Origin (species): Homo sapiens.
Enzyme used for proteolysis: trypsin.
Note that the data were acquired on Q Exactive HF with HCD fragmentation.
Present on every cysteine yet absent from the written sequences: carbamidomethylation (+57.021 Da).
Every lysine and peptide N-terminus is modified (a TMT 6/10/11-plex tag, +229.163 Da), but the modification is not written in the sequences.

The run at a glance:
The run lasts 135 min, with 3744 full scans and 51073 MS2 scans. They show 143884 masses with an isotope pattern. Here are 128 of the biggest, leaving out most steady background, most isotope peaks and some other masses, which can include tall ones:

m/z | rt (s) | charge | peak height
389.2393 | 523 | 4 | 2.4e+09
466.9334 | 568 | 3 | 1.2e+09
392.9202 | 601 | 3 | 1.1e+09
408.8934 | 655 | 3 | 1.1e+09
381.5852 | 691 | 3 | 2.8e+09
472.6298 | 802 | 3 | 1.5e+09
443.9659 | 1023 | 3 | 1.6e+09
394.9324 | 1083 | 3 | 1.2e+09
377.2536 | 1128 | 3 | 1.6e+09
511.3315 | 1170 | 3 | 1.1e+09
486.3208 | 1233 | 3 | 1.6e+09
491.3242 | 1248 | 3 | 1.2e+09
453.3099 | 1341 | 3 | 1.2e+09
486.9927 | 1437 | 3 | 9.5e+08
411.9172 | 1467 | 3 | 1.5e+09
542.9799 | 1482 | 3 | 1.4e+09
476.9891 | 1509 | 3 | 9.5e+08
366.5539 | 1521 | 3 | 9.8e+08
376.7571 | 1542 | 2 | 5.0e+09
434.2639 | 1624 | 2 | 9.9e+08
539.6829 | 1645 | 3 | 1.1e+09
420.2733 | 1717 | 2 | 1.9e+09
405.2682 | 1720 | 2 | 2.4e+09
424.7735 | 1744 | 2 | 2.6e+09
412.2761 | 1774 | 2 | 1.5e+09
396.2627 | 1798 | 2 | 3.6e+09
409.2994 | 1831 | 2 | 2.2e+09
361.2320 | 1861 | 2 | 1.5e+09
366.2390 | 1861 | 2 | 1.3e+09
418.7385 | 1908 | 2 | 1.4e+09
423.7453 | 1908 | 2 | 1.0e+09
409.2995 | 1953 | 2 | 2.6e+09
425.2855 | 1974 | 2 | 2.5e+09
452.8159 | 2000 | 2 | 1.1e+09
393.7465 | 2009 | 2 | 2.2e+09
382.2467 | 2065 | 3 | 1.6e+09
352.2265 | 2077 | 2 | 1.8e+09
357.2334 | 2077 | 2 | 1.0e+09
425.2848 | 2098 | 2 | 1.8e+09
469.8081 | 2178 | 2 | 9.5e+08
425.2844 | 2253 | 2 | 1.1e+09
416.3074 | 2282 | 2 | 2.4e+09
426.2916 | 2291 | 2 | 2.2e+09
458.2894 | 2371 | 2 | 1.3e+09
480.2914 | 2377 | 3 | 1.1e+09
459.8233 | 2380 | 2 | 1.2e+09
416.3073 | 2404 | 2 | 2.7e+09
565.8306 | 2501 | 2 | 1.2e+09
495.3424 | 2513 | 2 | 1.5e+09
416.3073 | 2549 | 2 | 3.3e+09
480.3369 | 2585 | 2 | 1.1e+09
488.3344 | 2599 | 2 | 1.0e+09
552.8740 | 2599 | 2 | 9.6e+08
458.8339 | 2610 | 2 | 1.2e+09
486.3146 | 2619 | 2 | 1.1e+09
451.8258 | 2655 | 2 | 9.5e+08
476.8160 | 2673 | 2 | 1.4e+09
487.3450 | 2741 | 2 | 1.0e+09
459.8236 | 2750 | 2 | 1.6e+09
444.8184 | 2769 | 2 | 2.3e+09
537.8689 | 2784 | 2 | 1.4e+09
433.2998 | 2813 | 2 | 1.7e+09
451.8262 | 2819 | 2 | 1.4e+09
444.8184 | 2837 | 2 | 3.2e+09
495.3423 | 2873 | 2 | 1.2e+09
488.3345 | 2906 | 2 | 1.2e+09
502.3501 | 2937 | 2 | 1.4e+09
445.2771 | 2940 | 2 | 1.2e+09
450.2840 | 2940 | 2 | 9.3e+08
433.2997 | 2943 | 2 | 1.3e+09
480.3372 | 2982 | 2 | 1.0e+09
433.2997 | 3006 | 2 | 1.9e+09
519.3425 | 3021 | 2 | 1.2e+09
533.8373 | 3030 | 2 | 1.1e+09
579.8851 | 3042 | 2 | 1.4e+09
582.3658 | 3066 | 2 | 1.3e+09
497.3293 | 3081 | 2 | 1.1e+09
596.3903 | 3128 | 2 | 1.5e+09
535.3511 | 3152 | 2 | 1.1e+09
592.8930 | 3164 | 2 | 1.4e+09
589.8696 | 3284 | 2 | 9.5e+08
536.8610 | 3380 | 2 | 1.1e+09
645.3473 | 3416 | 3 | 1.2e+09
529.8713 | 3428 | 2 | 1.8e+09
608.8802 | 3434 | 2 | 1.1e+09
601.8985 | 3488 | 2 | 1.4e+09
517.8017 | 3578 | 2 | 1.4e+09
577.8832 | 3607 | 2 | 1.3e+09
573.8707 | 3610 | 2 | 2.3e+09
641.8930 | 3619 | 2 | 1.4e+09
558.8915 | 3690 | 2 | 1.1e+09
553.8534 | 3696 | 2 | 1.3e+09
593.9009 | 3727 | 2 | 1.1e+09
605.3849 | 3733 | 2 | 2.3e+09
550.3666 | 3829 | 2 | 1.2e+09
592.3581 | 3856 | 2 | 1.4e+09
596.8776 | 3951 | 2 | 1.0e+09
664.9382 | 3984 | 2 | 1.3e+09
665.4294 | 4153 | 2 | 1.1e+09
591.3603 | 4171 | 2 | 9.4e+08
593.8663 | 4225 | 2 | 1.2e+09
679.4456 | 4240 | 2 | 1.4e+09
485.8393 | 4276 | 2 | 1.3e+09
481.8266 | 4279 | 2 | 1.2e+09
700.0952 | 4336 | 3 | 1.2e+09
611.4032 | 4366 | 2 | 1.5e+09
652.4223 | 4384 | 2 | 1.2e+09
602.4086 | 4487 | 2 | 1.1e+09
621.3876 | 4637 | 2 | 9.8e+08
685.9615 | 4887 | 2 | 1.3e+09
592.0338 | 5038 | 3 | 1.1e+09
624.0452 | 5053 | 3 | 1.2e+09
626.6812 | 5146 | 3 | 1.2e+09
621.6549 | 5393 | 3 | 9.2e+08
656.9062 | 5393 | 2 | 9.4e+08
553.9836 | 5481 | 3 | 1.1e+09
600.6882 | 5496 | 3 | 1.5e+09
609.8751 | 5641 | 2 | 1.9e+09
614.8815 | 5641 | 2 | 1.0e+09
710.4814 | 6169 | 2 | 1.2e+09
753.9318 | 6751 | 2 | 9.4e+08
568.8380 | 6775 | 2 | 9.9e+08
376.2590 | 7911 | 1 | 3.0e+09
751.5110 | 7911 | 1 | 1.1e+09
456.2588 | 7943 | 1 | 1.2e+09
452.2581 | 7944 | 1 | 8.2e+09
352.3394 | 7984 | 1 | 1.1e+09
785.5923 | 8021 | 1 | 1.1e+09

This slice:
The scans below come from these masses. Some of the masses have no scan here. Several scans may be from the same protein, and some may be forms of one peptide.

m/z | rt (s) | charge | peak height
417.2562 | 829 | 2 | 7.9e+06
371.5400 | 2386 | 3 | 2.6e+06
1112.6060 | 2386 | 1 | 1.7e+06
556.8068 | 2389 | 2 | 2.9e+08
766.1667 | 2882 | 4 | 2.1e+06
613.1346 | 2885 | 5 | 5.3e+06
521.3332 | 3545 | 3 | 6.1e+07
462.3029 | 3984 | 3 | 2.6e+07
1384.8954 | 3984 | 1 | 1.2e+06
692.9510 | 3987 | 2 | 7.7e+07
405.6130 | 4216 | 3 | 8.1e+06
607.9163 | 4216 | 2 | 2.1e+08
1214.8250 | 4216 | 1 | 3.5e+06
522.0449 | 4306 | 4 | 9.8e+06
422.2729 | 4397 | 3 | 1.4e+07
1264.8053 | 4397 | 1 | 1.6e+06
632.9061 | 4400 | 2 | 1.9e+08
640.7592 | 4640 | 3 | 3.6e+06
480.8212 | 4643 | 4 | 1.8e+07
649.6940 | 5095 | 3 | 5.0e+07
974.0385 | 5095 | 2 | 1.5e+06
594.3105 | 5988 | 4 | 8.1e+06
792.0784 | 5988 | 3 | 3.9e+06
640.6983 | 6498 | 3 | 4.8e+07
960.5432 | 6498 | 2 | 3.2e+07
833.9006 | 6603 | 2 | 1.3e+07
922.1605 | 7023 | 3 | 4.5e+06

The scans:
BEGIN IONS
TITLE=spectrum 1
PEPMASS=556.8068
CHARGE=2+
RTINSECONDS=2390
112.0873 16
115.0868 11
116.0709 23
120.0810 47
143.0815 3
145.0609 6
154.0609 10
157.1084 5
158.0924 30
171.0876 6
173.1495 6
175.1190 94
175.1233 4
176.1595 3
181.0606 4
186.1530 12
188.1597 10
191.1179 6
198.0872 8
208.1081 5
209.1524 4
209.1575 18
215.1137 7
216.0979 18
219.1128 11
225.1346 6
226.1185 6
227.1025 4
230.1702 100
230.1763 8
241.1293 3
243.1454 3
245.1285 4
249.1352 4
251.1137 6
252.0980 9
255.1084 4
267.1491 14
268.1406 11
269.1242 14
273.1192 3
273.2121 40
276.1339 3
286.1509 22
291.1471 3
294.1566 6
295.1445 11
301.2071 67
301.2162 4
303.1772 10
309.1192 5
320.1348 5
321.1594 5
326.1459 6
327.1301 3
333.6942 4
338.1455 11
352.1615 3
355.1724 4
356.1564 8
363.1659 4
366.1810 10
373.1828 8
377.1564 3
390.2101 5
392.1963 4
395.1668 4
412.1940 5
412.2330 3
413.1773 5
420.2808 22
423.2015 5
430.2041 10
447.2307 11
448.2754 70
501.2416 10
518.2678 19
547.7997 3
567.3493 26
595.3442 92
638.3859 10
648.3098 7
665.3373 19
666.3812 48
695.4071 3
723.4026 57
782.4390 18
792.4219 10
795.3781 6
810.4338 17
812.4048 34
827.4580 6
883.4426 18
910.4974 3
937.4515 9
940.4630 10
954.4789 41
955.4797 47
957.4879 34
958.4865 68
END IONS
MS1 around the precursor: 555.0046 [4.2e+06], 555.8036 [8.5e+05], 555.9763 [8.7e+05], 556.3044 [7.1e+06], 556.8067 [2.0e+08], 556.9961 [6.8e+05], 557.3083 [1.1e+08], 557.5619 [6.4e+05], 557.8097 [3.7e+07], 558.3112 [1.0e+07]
Peak annotations: y1 at 175.1190; y2 at 303.1772; y3 at 390.2101; y4 at 447.2307; y5 at 518.2678; y6 at 665.3373; y7 at 812.4048; b1 at 301.2071; b2 at 448.2754; b3 at 595.3442; b4 at 666.3812; b5 at 723.4026; b6 at 810.4338; y1-H2O at 157.1084; y1-NH3 at 158.0924; y2-NH3 at 286.1509; y3-NH3 at 373.1828; y4-NH3 at 430.2041; y4-H2O 2+ at 215.1137; y5-NH3 at 501.2416; y6-NH3 at 648.3098; y7-NH3 at 795.3781; b6-H2O at 792.4219; a1 at 273.2121; a2 at 420.2808; a3 at 567.3493; a4 at 638.3859; a5 at 695.4071; a6 at 782.4390; parent-H2O 2+ at 547.7997; int. GS at 145.0609; int. FA-CO at 191.1179; int. SQ-H2O at 198.0872; int. SQ at 216.0979; int. FA at 219.1128; int. GSQ-H2O at 255.1084; int. FF-CO at 267.1491; int. GSQ at 273.1192; int. FAG at 276.1339; int. FF at 295.1445; int. FAGS at 363.1659; int. FFA at 366.1810; int. FFAG at 423.2015; immonium R-NH3 at 112.0873; immonium F at 120.0810; tag ion at 230.1702
Proposed peptide: AFFAGSQR (confidence 99%)

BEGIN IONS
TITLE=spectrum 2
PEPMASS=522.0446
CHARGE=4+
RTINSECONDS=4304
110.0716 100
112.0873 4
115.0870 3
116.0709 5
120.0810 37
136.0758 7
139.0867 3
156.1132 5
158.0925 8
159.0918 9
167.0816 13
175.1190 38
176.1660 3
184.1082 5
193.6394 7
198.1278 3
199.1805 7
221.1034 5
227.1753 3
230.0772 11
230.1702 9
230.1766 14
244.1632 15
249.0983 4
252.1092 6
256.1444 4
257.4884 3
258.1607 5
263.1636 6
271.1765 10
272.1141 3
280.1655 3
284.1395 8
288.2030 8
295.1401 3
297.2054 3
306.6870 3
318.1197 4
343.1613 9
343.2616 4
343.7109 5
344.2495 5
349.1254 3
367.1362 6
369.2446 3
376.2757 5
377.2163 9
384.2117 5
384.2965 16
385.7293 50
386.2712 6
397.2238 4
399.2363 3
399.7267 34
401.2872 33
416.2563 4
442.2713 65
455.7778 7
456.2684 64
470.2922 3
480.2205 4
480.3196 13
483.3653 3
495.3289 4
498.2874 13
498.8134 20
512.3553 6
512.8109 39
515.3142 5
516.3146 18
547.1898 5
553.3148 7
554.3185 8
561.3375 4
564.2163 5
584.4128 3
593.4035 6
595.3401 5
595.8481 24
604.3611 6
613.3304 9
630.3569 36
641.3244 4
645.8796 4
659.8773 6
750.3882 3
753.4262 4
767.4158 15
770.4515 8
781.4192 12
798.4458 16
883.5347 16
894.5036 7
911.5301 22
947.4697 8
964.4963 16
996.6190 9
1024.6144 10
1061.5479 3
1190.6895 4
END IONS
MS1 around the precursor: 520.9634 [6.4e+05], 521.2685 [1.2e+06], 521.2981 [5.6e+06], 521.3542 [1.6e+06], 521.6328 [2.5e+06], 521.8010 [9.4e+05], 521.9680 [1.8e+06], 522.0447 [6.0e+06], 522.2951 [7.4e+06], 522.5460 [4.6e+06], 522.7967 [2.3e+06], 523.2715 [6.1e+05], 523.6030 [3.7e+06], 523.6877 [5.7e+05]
Peak annotations: y1 at 175.1190; y2 at 288.2030; y3 at 401.2872; y4 at 516.3146; y5 at 630.3569; y6 at 767.4158; y6 2+ at 384.2117; y8 at 964.4963; y9 at 1061.5479; b1 at 386.2712; b1 2+ at 193.6394; b2 at 515.3142; b2 2+ at 258.1607; b3 2+ at 306.6870; b4 at 798.4458; b4 2+ at 399.7267; b5 at 911.5301; b5 2+ at 456.2684; b6 at 1024.6144; b6 2+ at 512.8109; b7 2+ at 561.3375; b8 at 1190.6895; b8 2+ at 595.8481; b9 2+ at 659.8773; y1-NH3 at 158.0925; y2-NH3 at 271.1765; y5-NH3 at 613.3304; y6-NH3 at 750.3882; y8-NH3 at 947.4697; b2-NH3 at 498.2874; b3-NH3 at 595.3401; b4-NH3 at 781.4192; b5-NH3 at 894.5036; a4 at 770.4515; a5 at 883.5347; a6 at 996.6190; int. PS[Dehydrated]-CO at 139.0867; int. PS[Dehydrated] at 167.0816; int. LL-CO at 199.1805; int. LL at 227.1753; int. ND at 230.0772; int. HN at 252.1092; int. PW-CO at 256.1444; int. LPS[Dehydrated] at 280.1655; int. PW at 284.1395; int. PS[Dehydrated]Q at 295.1401; int. NDI at 343.1613; int. HND at 367.1362; int. PWL at 397.2238; int. HNDI at 480.2205; immonium H at 110.0716; immonium R-NH3 at 112.0873; immonium W at 159.0918; tag ion at 230.1702
Proposed peptide: REPWLLPS[Dehydrated]QHNDIIR (confidence 90%)

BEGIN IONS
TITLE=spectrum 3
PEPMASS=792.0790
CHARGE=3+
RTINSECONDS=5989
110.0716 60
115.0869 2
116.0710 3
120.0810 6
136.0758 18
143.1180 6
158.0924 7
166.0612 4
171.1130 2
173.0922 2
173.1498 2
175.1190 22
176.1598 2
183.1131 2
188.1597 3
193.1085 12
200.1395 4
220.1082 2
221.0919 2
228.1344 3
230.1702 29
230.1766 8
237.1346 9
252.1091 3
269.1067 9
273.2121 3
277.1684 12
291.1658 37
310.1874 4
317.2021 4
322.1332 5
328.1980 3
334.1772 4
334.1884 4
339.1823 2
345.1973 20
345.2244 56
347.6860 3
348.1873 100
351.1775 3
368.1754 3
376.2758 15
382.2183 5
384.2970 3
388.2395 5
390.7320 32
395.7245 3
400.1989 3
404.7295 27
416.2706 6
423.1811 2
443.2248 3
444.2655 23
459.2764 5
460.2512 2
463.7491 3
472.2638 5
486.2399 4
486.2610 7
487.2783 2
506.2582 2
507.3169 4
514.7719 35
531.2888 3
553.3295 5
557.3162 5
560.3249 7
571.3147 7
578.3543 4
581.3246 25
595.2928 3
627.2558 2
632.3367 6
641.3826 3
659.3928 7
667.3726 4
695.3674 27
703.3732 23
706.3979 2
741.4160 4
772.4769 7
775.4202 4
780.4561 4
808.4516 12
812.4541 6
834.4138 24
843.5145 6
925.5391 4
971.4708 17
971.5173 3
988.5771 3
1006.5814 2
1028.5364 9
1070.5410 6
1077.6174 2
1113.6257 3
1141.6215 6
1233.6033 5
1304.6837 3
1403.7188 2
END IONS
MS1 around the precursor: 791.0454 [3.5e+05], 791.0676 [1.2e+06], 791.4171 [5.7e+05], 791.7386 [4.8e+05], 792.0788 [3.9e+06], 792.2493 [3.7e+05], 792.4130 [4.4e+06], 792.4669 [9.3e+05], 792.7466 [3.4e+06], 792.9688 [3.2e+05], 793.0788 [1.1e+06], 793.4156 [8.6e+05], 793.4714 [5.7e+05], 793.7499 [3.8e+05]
Peak annotations: y1 at 175.1190; y3 at 345.2244; y4 at 460.2512; y5 at 531.2888; y6 at 632.3367; y7 at 703.3732; y8 at 834.4138; y9 at 971.4708; y9 2+ at 486.2399; y10 at 1070.5410; y11 at 1233.6033; y13 at 1403.7188; b1 at 345.1973; b2 at 444.2655; b3 at 581.3246; b3 2+ at 291.1658; b4 at 695.3674; b4 2+ at 348.1873; b5 at 808.4516; b5 2+ at 404.7295; b6 at 971.5173; b6 2+ at 486.2610; b7 at 1028.5364; b7 2+ at 514.7719; b8 at 1141.6215; b8 2+ at 571.3147; b9 at 1304.6837; y1-NH3 at 158.0924; y3-NH3 at 328.1980; y4-NH3 at 443.2248; b4-H2O 2+ at 339.1823; b5-H2O 2+ at 395.7245; b7-NH3 2+ at 506.2582; a1 at 317.2021; a2 at 416.2706; a3 at 553.3295; a4 at 667.3726; a5 at 780.4561; a8 at 1113.6257; int. GL-CO at 143.1180; int. GL at 171.1130; int. AT at 173.0922; int. NI-CO at 200.1395; int. YG at 221.0919; int. NI at 228.1344; int. VH at 237.1346; int. HN at 252.1091; int. HM at 269.1067; int. IYG at 334.1772; int. VHN at 351.1775; int. VHM at 368.1754; int. YVH at 400.1989; immonium H at 110.0716; immonium Y at 136.0758; tag ion at 230.1702
Proposed peptide: DVHNIYGLYVHMATADGLR (confidence 99%)
Probable co-eluting peptide: SAATVLAYAMK/2 at m/z 792.47, with y1 at 376.2758; b2 at 388.2395; b3 at 459.2764; y2 at 507.3169; b4 at 560.3249; y3 at 578.3543; b5 at 659.3928; y4 at 741.4160; b6 at 772.4769; y5 at 812.4541; b7 at 843.5145; y6 at 925.5391; b8 at 1006.5814; b9 at 1077.6174

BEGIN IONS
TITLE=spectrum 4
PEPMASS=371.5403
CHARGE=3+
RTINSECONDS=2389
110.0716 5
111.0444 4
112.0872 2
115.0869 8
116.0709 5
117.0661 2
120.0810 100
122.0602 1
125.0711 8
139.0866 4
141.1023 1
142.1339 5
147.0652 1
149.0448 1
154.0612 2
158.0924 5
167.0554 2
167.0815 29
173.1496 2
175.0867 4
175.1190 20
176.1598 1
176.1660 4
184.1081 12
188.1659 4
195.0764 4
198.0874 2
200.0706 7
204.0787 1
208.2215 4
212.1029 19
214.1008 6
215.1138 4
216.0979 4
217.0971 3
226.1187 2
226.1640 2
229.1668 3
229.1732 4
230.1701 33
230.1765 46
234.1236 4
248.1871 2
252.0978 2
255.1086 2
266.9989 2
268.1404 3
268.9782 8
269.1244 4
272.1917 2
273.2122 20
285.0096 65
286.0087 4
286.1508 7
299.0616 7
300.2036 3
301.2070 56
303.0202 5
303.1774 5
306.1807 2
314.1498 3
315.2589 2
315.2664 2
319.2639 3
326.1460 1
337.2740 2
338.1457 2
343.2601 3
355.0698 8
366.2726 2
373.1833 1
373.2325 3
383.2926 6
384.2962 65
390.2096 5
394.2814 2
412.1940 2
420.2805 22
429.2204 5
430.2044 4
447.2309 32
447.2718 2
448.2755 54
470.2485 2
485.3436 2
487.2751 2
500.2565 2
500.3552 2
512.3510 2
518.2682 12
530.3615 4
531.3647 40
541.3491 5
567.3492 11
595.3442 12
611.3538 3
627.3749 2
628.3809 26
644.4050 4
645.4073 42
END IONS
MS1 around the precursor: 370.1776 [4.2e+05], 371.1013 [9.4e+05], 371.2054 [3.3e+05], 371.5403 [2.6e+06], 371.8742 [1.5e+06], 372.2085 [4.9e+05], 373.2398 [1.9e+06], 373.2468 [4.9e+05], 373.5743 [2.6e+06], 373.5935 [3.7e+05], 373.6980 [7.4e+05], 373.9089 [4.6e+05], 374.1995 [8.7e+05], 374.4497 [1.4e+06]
The same neutral mass as scan 1, at another charge and at about the same time. Recurring here: that scan's b1, b2, b3, y1, y2, y3, y4 and y5.
Peak annotations: y1 at 175.1190; y2 at 303.1774; y3 at 390.2096; y4 at 447.2309; y5 at 518.2682; b1 at 301.2070; b2 at 448.2755; b3 at 595.3442; y1-NH3 at 158.0924; y2-NH3 at 286.1508; y3-NH3 at 373.1833; y4-H2O at 429.2204; y4-NH3 at 430.2044; y4-H2O 2+ at 215.1138; y5-H2O at 500.2565; a1 at 273.2122; a2 at 420.2805; a3 at 567.3492; int. AGS-H2O at 198.0874; int. AGS at 216.0979; immonium R-NH3 at 112.0872; immonium F at 120.0810; tag ion at 230.1701
Proposed peptide: AFFAGSQR (confidence 99%)

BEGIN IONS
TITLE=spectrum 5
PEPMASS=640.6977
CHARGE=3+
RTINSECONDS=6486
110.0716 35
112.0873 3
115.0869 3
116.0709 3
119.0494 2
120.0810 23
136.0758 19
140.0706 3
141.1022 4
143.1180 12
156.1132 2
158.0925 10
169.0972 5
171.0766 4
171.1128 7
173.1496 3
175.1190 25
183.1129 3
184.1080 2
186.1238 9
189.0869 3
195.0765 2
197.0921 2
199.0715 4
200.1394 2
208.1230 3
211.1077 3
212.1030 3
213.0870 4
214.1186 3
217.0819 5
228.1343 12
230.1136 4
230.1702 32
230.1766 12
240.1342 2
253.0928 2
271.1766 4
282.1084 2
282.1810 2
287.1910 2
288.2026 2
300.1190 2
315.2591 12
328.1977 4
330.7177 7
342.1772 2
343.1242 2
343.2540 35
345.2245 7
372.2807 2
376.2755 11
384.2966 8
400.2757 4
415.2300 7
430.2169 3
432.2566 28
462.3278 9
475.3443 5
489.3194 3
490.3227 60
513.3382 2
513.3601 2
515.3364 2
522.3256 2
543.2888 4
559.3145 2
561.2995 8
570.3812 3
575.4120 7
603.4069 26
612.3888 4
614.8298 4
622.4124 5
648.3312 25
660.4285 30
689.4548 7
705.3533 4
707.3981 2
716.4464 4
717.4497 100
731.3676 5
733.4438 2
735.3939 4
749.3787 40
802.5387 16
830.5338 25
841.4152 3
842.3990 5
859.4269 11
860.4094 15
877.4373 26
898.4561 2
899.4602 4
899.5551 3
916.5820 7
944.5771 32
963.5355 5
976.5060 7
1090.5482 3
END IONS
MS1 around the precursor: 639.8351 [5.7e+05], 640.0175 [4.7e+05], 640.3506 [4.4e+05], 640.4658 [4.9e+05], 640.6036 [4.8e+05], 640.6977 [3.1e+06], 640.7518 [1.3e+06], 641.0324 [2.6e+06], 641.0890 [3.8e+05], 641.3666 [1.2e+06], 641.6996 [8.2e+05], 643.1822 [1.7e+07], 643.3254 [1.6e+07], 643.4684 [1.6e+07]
Peak annotations: y1 at 175.1190; y2 at 288.2026; y3 at 345.2245; y4 at 432.2566; y5 at 561.2995; y6 at 648.3312; y7 at 749.3787; y8 at 877.4373; y9 at 976.5060; y10 at 1090.5482; b1 at 343.2540; b2 at 490.3227; b3 at 603.4069; b4 at 660.4285; b5 at 717.4497; b6 at 830.5338; b7 at 944.5771; y1-NH3 at 158.0925; y2-NH3 at 271.1766; y3-NH3 at 328.1977; y4-NH3 at 415.2300; y5-H2O at 543.2888; y7-H2O at 731.3676; y8-H2O at 859.4269; y8-NH3 at 860.4094; y8-H2O 2+ at 430.2169; a1 at 315.2591; a2 at 462.3278; a3 at 575.4120; a5 at 689.4548; a6 at 802.5387; a7 at 916.5820; int. IG-CO at 143.1180; int. TS-H2O at 171.0766; int. IG at 171.1128; int. NV-CO at 186.1238; int. TS at 189.0869; int. SE-H2O at 199.0715; int. LN-CO at 200.1394; int. QT-H2O at 212.1030; int. NV at 214.1186; int. SE at 217.0819; int. LN at 228.1343; int. QT at 230.1136; int. NVQ at 342.1772; immonium R-NH3 at 112.0873; immonium F at 120.0810; tag ion at 230.1702
Proposed peptide: LFIGGLNVQTSESGLR (confidence 99%)

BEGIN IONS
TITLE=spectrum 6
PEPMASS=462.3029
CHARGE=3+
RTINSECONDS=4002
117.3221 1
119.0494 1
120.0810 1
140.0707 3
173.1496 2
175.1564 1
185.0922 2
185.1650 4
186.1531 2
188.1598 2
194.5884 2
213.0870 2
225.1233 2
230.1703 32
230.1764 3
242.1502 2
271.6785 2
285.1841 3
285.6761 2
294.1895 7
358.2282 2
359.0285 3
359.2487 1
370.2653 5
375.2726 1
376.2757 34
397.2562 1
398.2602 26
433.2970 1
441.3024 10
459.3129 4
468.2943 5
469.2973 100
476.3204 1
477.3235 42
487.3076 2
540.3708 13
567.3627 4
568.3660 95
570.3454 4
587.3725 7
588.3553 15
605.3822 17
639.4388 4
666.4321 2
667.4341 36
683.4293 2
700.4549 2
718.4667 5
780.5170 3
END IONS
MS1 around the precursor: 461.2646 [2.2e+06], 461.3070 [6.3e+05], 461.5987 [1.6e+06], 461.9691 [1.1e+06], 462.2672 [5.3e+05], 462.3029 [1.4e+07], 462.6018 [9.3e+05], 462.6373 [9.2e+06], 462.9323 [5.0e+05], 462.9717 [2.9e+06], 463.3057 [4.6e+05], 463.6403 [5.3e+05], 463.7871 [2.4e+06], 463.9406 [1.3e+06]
Peak annotations: y1 at 376.2757; y2 at 477.3235; y3 at 605.3822; y4 at 718.4667; b2 at 398.2602; b3 at 469.2973; b4 at 568.3660; b5 at 667.4341; b6 at 780.5170; y1-NH3 at 359.2487; y2-H2O at 459.3129; y3-H2O at 587.3725; y3-NH3 at 588.3553; y3-H2O 2+ at 294.1895; y4-H2O at 700.4549; a2 at 370.2653; a3 at 441.3024; a4 at 540.3708; a5 at 639.4388; int. LQ at 242.1502; tag ion at 230.1703
Proposed peptide: PAAVVLQTK (confidence 99%)

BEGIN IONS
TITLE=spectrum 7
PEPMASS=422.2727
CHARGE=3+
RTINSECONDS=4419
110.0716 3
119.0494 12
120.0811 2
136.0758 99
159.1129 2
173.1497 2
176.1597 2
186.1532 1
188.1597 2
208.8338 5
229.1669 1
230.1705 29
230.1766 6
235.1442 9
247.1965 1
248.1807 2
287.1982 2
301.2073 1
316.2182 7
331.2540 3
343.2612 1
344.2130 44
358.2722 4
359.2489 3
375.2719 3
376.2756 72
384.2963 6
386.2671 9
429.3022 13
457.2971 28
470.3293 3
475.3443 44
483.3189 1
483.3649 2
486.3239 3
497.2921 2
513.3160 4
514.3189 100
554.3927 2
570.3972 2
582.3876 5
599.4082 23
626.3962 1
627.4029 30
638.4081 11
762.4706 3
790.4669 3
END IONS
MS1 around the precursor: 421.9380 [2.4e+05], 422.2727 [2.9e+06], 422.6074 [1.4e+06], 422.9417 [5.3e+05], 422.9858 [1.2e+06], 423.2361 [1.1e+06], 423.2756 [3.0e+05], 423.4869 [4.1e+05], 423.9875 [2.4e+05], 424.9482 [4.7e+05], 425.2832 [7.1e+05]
Peak annotations: y1 at 376.2756; y2 at 475.3443; y3 at 638.4081; b1 at 344.2130; b2 at 457.2971; b3 at 514.3189; b4 at 627.4029; b5 at 790.4669; y1-NH3 at 359.2489; b3-NH3 at 497.2921; a1 at 316.2182; a2 at 429.3022; a3 at 486.3239; a4 at 599.4082; a5 at 762.4706; immonium Y at 136.0758; tag ion at 230.1705
Proposed peptide: NLGLYVK (confidence 99%)

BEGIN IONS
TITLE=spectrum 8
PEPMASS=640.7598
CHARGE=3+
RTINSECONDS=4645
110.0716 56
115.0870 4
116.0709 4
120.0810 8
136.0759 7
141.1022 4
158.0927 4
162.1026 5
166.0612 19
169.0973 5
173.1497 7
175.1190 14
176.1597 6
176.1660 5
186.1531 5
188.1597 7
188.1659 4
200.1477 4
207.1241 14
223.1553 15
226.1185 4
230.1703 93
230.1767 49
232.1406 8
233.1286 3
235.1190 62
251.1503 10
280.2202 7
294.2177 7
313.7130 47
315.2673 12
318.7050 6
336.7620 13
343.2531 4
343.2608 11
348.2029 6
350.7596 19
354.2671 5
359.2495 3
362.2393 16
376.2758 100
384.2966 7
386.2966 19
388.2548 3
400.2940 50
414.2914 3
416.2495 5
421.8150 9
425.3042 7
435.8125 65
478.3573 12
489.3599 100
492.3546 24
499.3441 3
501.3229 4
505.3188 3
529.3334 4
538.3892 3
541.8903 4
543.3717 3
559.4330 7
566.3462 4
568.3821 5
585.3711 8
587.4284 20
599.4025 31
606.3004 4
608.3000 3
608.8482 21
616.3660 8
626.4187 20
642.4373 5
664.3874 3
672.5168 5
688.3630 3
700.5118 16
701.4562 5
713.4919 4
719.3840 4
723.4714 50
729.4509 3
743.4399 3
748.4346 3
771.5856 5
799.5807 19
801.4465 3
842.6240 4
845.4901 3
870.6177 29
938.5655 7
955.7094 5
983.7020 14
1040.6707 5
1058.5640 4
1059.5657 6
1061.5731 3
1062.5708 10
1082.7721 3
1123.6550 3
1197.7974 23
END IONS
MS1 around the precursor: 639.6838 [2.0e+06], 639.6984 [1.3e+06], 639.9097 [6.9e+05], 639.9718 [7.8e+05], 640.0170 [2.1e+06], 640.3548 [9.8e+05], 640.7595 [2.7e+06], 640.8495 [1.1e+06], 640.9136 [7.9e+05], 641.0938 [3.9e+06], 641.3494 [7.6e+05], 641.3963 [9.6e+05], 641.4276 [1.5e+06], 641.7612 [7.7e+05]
Peak annotations: y1 at 376.2758; y2 at 489.3599; y3 at 626.4187; y3 2+ at 313.7130; y4 at 723.4714; y4 2+ at 362.2393; b1 at 587.4284; b1 2+ at 294.2177; b2 at 700.5118; b2 2+ at 350.7596; b3 at 799.5807; b3 2+ at 400.2940; b4 at 870.6177; b4 2+ at 435.8125; b5 at 983.7020; b5 2+ at 492.3546; b6 at 1082.7721; b6 2+ at 541.8903; b7 at 1197.7974; b7 2+ at 599.4025; y1-NH3 at 359.2495; a1 at 559.4330; a2 at 672.5168; a3 at 771.5856; a4 at 842.6240; a5 at 955.7094; int. PH-CO at 207.1241; int. HI-CO at 223.1553; int. PH at 235.1190; int. HI at 251.1503; int. PHI at 348.2029; immonium H at 110.0716; tag ion at 230.1703
Proposed peptide: KLVAIVDPHIK (confidence 99%)

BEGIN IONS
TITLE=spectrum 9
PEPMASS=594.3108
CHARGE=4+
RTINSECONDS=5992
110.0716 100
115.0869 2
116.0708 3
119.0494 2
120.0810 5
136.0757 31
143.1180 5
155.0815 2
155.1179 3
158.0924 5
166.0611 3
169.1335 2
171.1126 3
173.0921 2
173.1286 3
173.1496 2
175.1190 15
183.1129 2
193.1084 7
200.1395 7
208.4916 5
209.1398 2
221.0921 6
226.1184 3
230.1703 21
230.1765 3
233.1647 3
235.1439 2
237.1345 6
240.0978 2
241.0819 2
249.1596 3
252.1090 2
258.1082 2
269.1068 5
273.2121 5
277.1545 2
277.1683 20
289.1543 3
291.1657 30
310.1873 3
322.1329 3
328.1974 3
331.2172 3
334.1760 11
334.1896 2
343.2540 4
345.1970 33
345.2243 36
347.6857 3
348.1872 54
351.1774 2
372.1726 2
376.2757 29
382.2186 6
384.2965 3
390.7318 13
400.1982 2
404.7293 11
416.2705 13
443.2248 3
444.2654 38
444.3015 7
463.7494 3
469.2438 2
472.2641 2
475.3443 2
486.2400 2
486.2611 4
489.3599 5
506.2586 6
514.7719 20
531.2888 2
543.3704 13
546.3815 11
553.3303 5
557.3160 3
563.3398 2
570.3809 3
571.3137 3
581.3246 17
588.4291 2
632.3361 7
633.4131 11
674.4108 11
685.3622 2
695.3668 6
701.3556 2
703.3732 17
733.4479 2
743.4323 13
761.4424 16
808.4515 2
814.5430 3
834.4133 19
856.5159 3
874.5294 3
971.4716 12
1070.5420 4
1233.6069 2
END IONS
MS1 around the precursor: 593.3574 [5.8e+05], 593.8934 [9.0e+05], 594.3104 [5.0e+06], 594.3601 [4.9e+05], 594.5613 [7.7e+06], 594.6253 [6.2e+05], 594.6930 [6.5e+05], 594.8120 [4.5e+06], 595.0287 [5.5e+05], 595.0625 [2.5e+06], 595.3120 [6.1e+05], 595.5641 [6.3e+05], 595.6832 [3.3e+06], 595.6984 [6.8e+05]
The same neutral mass as scan 3, in a different charge state and at about the same time. Recurring here: that scan's y5, y6, y7, y8, y9, y9 2+, y10 and y11.
Peak annotations: y1 at 175.1190; y3 at 345.2243; y5 at 531.2888; y6 at 632.3361; y7 at 703.3732; y8 at 834.4133; y9 at 971.4716; y9 2+ at 486.2400; y10 at 1070.5420; y11 at 1233.6069; b1 at 345.1970; b2 at 444.2654; b3 at 581.3246; b3 2+ at 291.1657; b4 at 695.3668; b4 2+ at 348.1872; b5 at 808.4515; b5 2+ at 404.7293; b6 2+ at 486.2611; b7 2+ at 514.7719; b8 2+ at 571.3137; y1-NH3 at 158.0924; y3-NH3 at 328.1974; y4-NH3 at 443.2248; y7-H2O at 685.3622; b7-NH3 2+ at 506.2586; a2 at 416.2705; a3 at 553.3303; int. GL-CO at 143.1180; int. AT-H2O at 155.0815; int. GL at 171.1126; int. AT at 173.0921; int. VH-CO at 209.1398; int. YG at 221.0921; int. VH at 237.1345; int. IY-CO at 249.1596; int. HN at 252.1090; int. HM at 269.1068; int. IY at 277.1545; int. IYG at 334.1760; int. VHN at 351.1774; int. YVH at 400.1982; immonium H at 110.0716; immonium Y at 136.0757; tag ion at 230.1703
Proposed peptide: DVHNIYGLYVHMATADGLR (confidence 99%)

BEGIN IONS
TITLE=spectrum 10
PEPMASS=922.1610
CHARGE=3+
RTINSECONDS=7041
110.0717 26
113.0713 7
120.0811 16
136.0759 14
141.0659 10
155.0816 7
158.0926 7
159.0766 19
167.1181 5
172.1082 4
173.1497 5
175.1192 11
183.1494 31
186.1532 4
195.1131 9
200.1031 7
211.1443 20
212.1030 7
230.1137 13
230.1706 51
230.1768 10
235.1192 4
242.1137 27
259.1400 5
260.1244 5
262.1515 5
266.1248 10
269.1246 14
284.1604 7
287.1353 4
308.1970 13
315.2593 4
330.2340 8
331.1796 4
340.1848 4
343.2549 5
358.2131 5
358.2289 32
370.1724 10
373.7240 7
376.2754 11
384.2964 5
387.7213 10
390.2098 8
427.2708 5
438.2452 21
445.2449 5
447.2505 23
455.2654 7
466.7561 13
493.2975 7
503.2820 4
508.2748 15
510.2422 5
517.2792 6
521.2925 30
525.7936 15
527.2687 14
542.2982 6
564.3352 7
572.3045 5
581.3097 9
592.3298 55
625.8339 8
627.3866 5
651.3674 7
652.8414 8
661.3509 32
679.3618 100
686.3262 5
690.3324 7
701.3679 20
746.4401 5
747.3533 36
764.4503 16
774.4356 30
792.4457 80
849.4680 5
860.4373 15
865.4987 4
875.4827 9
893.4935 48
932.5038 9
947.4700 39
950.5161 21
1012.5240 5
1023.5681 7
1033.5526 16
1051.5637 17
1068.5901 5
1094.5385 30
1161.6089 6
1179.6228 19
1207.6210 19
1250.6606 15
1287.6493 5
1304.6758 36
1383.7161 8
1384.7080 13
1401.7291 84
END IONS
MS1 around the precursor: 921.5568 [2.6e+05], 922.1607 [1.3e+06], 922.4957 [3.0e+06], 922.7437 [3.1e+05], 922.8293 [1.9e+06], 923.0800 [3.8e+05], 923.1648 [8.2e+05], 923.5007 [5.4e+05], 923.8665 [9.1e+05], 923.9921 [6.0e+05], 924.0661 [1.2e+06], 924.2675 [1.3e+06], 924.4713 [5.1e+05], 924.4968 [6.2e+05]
Peak annotations: y1 at 175.1192; y2 at 262.1515; y3 at 390.2098; y4 at 527.2687; y5 at 690.3324; y6 at 747.3533; y7 at 860.4373; y8 at 947.4700; y9 at 1094.5385; y10 at 1207.6210; y11 at 1304.6758; y11 2+ at 652.8414; y12 at 1401.7291; y12 2+ at 701.3679; b1 at 358.2289; b2 at 521.2925; b3 at 592.3298; b4 at 679.3618; b5 at 792.4457; b6 at 893.4935; b7 at 950.5161; b8 at 1051.5637; b9 at 1179.6228; b10 at 1250.6606; y1-NH3 at 158.0926; y4-NH3 at 510.2422; y11-NH3 at 1287.6493; y12-H2O at 1383.7161; y12-NH3 at 1384.7080; b2-H2O at 503.2820; b4-H2O at 661.3509; b5-H2O at 774.4356; b6-H2O at 875.4827; b7-H2O at 932.5038; b8-H2O at 1033.5526; b9-H2O at 1161.6089; a1 at 330.2340; a2 at 493.2975; a3 at 564.3352; a4 at 651.3674; a5 at 764.4503; a6 at 865.4987; a8 at 1023.5681; int. AS-H2O at 141.0659; int. AS at 159.0766; int. PP-CO at 167.1181; int. QA-CO at 172.1082; int. LP-CO at 183.1494; int. PP at 195.1131; int. QA at 200.1031; int. LP at 211.1443; int. TQ-H2O at 212.1030; int. TQ at 230.1137; int. TGT-H2O at 242.1137; int. TGT at 260.1244; int. HQ at 266.1248; int. GTQ-H2O at 269.1246; int. GTQ at 287.1353; int. LPP at 308.1970; int. PLF at 358.2131; int. PLFS at 445.2449; int. PPLF at 455.2654; int. PPLFS at 542.2982; immonium H at 110.0717; immonium F at 120.0811; immonium Y at 136.0759; tag ion at 230.1706
Proposed peptide: QYASLTGTQALPPLFSLGYHQSR (confidence 99%)

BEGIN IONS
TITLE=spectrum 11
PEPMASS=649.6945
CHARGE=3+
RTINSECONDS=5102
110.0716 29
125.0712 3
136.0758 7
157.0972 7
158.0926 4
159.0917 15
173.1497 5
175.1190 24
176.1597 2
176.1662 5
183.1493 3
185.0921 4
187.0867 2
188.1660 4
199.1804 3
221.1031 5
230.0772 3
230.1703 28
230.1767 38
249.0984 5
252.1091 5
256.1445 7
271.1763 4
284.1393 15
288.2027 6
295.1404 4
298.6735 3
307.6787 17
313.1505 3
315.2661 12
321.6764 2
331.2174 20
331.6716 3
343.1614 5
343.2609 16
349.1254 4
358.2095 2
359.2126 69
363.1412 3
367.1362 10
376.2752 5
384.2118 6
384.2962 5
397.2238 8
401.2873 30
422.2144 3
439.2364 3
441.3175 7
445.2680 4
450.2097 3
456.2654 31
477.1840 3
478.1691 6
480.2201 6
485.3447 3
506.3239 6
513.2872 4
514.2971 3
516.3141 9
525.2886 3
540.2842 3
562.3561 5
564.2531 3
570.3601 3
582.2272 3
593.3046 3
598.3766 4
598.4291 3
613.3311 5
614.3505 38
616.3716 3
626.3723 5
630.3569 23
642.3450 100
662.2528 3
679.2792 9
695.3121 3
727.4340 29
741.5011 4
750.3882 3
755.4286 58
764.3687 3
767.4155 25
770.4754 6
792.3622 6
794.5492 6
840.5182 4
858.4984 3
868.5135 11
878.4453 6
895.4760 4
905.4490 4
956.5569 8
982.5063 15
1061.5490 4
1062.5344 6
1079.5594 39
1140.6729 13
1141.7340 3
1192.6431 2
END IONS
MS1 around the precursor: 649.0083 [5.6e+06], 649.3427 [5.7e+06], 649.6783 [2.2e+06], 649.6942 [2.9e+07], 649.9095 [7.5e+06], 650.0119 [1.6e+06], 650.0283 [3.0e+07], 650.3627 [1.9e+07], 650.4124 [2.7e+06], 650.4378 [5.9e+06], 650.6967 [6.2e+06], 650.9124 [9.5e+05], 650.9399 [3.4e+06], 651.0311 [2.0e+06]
Compared with scan 2, the neutral mass is about 138.09 Da lighter. Recurring here: scan 2's y1, y2, y3, y4, y5, y6 and y6 2+.
Peak annotations: y1 at 175.1190; y2 at 288.2027; y3 at 401.2873; y4 at 516.3141; y5 at 630.3569; y6 at 767.4155; y6 2+ at 384.2118; y7 at 895.4760; y8 at 982.5063; y9 at 1079.5594; y9 2+ at 540.2842; y10 at 1192.6431; b1 at 359.2126; b2 at 456.2654; b3 at 642.3450; b4 at 755.4286; b5 at 868.5135; y1-NH3 at 158.0926; y2-NH3 at 271.1763; y5-NH3 at 613.3311; y6-NH3 at 750.3882; y7-NH3 at 878.4453; y7-H2O 2+ at 439.2364; y9-H2O at 1061.5490; y9-NH3 at 1062.5344; a1 at 331.2174; a3 at 614.3505; a4 at 727.4340; a5 at 840.5182; int. PS-CO at 157.0972; int. PS at 185.0921; int. ND at 230.0772; int. HN at 252.1091; int. PW-CO at 256.1445; int. PW at 284.1393; int. PSQ-H2O at 295.1404; int. PSQ at 313.1505; int. NDI at 343.1614; int. HND at 367.1362; int. PWL at 397.2238; int. PSQH at 450.2097; int. HNDI at 480.2201; int. PSQHN at 564.2531; int. PSQHND at 679.2792; immonium H at 110.0716; immonium W at 159.0917; tag ion at 230.1703
Proposed peptide: EPWLLPSQHNDIIR (confidence 99%)

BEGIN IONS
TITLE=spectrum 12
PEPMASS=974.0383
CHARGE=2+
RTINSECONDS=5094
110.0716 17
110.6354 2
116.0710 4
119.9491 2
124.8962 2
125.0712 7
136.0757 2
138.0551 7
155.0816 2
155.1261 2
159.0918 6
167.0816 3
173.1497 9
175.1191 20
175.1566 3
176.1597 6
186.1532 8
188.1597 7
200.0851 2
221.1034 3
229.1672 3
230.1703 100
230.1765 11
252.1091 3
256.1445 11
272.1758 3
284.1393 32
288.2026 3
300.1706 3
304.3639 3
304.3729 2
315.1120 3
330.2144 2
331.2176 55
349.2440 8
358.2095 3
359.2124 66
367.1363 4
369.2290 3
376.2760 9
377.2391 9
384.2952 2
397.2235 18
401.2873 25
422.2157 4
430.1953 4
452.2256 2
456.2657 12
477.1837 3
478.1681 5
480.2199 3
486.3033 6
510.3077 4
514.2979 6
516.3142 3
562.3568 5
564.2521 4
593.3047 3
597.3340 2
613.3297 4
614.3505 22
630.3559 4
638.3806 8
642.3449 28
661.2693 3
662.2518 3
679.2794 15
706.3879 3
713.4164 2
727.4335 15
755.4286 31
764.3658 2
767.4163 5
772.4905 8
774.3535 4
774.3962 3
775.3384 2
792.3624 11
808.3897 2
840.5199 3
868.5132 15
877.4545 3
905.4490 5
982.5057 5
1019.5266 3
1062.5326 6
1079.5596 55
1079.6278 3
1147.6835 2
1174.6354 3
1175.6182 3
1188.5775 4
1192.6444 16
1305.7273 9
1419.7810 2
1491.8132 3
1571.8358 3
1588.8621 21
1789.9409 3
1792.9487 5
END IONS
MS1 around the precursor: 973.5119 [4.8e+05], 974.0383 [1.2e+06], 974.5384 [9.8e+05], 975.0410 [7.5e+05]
The same neutral mass as scan 11, at another charge and at about the same time. Recurring here: scan 11's y2, y3, y4, y5, y6, y8, y9 and y10.
Peak annotations: y1 at 175.1191; y2 at 288.2026; y3 at 401.2873; y4 at 516.3142; y5 at 630.3559; y6 at 767.4163; y8 at 982.5057; y9 at 1079.5596; y10 at 1192.6444; y11 at 1305.7273; y12 at 1491.8132; y13 at 1588.8621; b1 at 359.2124; b2 at 456.2657; b3 at 642.3449; b4 at 755.4286; b5 at 868.5132; y5-NH3 at 613.3297; y9-NH3 at 1062.5326; y10-H2O at 1174.6354; y10-NH3 at 1175.6182; y13-NH3 at 1571.8358; a1 at 331.2176; a3 at 614.3505; a4 at 727.4335; a5 at 840.5199; int. HN at 252.1091; int. PW-CO at 256.1445; int. WL-CO at 272.1758; int. PW at 284.1393; int. WL at 300.1706; int. HND at 367.1363; int. PWL at 397.2235; int. HNDI at 480.2199; int. PWLL at 510.3077; int. PSQHN at 564.2521; int. PSQHND at 679.2794; immonium H at 110.0716; immonium W at 159.0918; tag ion at 230.1703
Proposed peptide: EPWLLPSQHNDIIR (confidence 99%)

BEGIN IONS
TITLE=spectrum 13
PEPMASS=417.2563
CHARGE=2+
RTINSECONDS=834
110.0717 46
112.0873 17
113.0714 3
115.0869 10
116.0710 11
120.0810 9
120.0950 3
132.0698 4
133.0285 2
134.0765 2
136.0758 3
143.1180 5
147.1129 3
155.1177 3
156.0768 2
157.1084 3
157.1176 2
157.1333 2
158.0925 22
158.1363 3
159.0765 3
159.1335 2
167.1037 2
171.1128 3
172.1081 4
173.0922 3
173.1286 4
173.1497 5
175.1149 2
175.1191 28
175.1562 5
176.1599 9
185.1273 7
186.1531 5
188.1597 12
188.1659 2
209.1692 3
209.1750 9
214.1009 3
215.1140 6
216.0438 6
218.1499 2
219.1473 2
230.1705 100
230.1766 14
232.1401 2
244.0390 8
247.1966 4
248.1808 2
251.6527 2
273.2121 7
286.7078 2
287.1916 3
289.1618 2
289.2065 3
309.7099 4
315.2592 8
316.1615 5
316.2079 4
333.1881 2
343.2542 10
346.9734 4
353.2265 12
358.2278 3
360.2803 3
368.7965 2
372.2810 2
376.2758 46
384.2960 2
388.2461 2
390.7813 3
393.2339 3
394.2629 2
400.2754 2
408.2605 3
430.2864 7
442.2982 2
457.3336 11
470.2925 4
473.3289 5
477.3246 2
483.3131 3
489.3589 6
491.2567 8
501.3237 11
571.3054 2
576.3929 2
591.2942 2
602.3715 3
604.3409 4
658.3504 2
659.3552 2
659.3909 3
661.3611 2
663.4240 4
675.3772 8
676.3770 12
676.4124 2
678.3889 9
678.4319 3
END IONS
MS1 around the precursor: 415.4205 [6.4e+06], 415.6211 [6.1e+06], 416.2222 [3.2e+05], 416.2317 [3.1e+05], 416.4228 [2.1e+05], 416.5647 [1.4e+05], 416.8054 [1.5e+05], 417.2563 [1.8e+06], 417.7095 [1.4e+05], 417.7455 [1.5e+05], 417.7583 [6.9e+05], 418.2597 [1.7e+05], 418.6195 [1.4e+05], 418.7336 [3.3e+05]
Peak annotations: none made
Proposed peptide: unassigned

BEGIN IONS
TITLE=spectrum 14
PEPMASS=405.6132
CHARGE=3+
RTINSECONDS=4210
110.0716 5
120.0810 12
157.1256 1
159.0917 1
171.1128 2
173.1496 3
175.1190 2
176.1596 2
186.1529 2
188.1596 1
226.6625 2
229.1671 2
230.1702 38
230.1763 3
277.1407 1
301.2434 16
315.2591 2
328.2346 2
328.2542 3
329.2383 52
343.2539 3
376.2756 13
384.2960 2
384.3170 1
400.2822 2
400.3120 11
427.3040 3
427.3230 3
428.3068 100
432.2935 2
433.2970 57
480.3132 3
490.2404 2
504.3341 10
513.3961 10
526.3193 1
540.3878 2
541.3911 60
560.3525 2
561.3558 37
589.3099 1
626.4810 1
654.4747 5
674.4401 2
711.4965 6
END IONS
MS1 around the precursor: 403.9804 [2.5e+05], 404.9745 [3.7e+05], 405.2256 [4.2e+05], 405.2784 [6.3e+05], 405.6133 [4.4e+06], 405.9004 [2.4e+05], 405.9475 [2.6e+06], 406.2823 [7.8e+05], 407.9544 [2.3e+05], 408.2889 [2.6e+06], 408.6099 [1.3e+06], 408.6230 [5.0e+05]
Peak annotations: y1 at 376.2756; y2 at 433.2970; y3 at 504.3341; y4 at 561.3558; y5 at 674.4401; b1 at 329.2383; b2 at 428.3068; b3 at 541.3911; b4 at 654.4747; b5 at 711.4965; a1 at 301.2434; a2 at 400.3120; a3 at 513.3961; a4 at 626.4810; int. IG at 171.1128; tag ion at 230.1702
Proposed peptide: VVIIGAGK (confidence 99%)

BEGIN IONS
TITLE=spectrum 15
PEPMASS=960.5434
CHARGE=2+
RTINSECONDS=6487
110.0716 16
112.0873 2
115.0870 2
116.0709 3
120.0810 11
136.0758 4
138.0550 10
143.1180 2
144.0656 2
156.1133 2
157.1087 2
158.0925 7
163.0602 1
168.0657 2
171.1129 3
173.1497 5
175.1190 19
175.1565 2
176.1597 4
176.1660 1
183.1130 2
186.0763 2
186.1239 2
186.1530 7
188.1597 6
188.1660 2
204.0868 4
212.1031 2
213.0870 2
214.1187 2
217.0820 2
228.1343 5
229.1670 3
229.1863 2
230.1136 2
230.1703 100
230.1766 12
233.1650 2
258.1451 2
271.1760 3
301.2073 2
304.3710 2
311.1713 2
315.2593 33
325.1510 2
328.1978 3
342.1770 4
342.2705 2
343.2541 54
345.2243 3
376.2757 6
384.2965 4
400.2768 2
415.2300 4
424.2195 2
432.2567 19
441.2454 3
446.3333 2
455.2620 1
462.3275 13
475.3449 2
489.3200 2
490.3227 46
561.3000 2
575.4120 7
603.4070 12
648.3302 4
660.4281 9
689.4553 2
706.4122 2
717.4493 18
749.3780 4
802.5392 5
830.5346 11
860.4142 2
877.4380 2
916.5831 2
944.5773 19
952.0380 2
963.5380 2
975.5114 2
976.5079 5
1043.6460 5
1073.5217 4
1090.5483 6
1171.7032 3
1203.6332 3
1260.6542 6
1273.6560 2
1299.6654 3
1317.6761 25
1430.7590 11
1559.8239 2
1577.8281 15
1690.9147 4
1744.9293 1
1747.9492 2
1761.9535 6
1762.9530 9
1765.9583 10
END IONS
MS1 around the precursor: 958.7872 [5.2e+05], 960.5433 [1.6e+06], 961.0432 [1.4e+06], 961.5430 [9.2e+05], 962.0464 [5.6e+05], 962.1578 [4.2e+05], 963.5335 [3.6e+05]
The same neutral mass as scan 5, in a different charge state and at about the same time. The peaks in common include that scan's y3, y4, y5, y6, y7, y8, y9 and y10.
Peak annotations: y1 at 175.1190; y3 at 345.2243; y4 at 432.2567; y5 at 561.3000; y6 at 648.3302; y7 at 749.3780; y8 at 877.4380; y9 at 976.5079; y10 at 1090.5483; y11 at 1203.6332; y12 at 1260.6542; y13 at 1317.6761; y14 at 1430.7590; y15 at 1577.8281; b1 at 343.2541; b2 at 490.3227; b3 at 603.4070; b4 at 660.4281; b5 at 717.4493; b6 at 830.5346; b7 at 944.5773; b8 at 1043.6460; b9 at 1171.7032; y1-H2O at 157.1087; y1-NH3 at 158.0925; y2-NH3 at 271.1760; y3-NH3 at 328.1978; y4-NH3 at 415.2300; y8-NH3 at 860.4142; y10-NH3 at 1073.5217; y13-H2O at 1299.6654; y15-H2O at 1559.8239; a1 at 315.2593; a2 at 462.3275; a3 at 575.4120; a5 at 689.4553; a6 at 802.5392; a7 at 916.5831; int. IG-CO at 143.1180; int. IG at 171.1129; int. NV-CO at 186.1239; int. QT-H2O at 212.1031; int. NV at 214.1187; int. SE at 217.0820; int. LN at 228.1343; int. QT at 230.1136; int. SGL at 258.1451; int. NVQ at 342.1770; int. LNVQ at 455.2620; immonium R-NH3 at 112.0873; immonium F at 120.0810; tag ion at 230.1703
Proposed peptide: LFIGGLNVQTSESGLR (confidence 99%)

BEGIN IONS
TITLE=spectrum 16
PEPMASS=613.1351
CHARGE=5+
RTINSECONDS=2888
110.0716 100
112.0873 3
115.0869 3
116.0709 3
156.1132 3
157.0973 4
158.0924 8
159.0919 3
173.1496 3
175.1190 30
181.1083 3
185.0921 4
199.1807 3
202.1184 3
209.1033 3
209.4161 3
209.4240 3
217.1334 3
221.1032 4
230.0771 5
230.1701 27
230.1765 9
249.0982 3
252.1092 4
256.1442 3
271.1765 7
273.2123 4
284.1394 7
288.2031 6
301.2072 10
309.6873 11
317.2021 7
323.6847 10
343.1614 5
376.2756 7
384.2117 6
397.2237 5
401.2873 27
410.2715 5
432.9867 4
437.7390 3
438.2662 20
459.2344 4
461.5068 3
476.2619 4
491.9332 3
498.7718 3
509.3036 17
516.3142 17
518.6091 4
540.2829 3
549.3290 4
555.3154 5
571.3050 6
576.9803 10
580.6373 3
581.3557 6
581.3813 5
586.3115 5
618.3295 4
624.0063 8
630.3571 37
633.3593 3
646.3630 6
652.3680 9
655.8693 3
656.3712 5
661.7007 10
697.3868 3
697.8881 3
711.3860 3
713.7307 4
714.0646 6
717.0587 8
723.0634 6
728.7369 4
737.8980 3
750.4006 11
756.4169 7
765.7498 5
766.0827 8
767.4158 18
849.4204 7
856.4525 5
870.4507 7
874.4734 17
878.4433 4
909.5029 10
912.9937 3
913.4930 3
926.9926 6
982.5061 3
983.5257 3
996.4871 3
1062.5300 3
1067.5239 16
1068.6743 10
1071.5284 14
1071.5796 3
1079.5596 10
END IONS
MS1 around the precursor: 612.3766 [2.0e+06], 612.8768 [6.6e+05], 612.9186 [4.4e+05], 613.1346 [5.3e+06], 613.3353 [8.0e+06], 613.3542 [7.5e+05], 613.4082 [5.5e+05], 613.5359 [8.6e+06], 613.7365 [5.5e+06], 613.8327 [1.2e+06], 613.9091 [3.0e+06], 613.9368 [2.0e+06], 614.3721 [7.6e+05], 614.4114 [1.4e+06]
Relative to scan 12, the neutral mass is about 1114.58 Da heavier. The peaks in common include scan 12's y1, y2, y3, y4, y5, y6, y8 and y9.
Peak annotations: y1 at 175.1190; y2 at 288.2031; y3 at 401.2873; y4 at 516.3142; y5 at 630.3571; y6 at 767.4158; y6 2+ at 384.2117; y8 at 982.5061; y9 at 1079.5596; y9 2+ at 540.2829; b1 at 301.2072; b2 at 438.2662; b3 at 509.3036; b4 at 646.3630; b4 2+ at 323.6847; b6 at 874.4734; b6 2+ at 437.7390; b11 3+ at 491.9332; b13 3+ at 586.3115; b14 3+ at 624.0063; b15 3+ at 661.7007; b17 3+ at 723.0634; b18 3+ at 765.7498; y1-NH3 at 158.0924; y2-NH3 at 271.1765; y7-NH3 at 878.4433; y9-NH3 at 1062.5300; y12-NH3 2+ at 737.8980; b13-NH3 2+ at 870.4507; b14-NH3 2+ at 926.9926; b15-NH3 2+ at 983.5257; a1 at 273.2123; a2 at 410.2715; int. PS-CO at 157.0973; int. HA-CO at 181.1083; int. PS at 185.0921; int. HA at 209.1033; int. ND at 230.0771; int. HN at 252.1092; int. PW-CO at 256.1442; int. PW at 284.1394; int. NDI at 343.1614; int. PWL at 397.2237; immonium H at 110.0716; immonium R-NH3 at 112.0873; immonium W at 159.0919; tag ion at 230.1701; b18 3+ isotope at 766.0827
Proposed peptide: AHAHLDTGRREPWLLPSQHNDIIR (confidence 99%)

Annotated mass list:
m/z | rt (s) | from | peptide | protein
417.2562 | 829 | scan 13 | unassigned | -
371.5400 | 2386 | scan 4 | AFFAGSQR | GANAB
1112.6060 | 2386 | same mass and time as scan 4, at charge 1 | AFFAGSQR | GANAB
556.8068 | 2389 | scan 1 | AFFAGSQR | GANAB
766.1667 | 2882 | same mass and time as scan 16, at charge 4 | AHAHLDTGRREPWLLPSQHNDIIR | GANAB
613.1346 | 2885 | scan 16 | AHAHLDTGRREPWLLPSQHNDIIR | GANAB
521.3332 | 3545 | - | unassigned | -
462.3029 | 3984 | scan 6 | PAAVVLQTK | GANAB
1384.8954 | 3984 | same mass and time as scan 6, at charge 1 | PAAVVLQTK | GANAB
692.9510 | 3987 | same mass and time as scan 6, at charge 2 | PAAVVLQTK | GANAB
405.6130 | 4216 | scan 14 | VVIIGAGK | GANAB
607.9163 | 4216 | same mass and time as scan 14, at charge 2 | VVIIGAGK | GANAB
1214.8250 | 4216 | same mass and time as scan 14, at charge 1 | VVIIGAGK | GANAB
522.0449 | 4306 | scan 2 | REPWLLPS[Dehydrated]QHNDIIR | GANAB
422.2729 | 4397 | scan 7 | NLGLYVK | GANAB
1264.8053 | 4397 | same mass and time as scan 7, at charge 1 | NLGLYVK | GANAB
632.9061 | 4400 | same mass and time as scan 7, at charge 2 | NLGLYVK | GANAB
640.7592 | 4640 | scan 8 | KLVAIVDPHIK | GANAB
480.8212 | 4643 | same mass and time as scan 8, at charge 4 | KLVAIVDPHIK | GANAB
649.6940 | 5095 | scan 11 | EPWLLPSQHNDIIR | GANAB
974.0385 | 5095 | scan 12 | EPWLLPSQHNDIIR | GANAB
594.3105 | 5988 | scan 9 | DVHNIYGLYVHMATADGLR | GANAB
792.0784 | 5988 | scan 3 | DVHNIYGLYVHMATADGLR | GANAB
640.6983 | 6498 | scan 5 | LFIGGLNVQTSESGLR | HNRNPA0
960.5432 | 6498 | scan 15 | LFIGGLNVQTSESGLR | HNRNPA0
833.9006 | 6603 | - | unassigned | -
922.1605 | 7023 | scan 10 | QYASLTGTQALPPLFSLGYHQSR | GANAB

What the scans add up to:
- Scans 1, 2, 3, 4, 6, 7, 8, 9, 10, 11, 12, 14 and 16: 10 peptides of Neutral alpha-glucosidase AB (GANAB, Q14697). These scans cover residues 378-400, 462-472, 485-491, 570-588, 603-610, 675-698 and 892-908 of its 944 residues.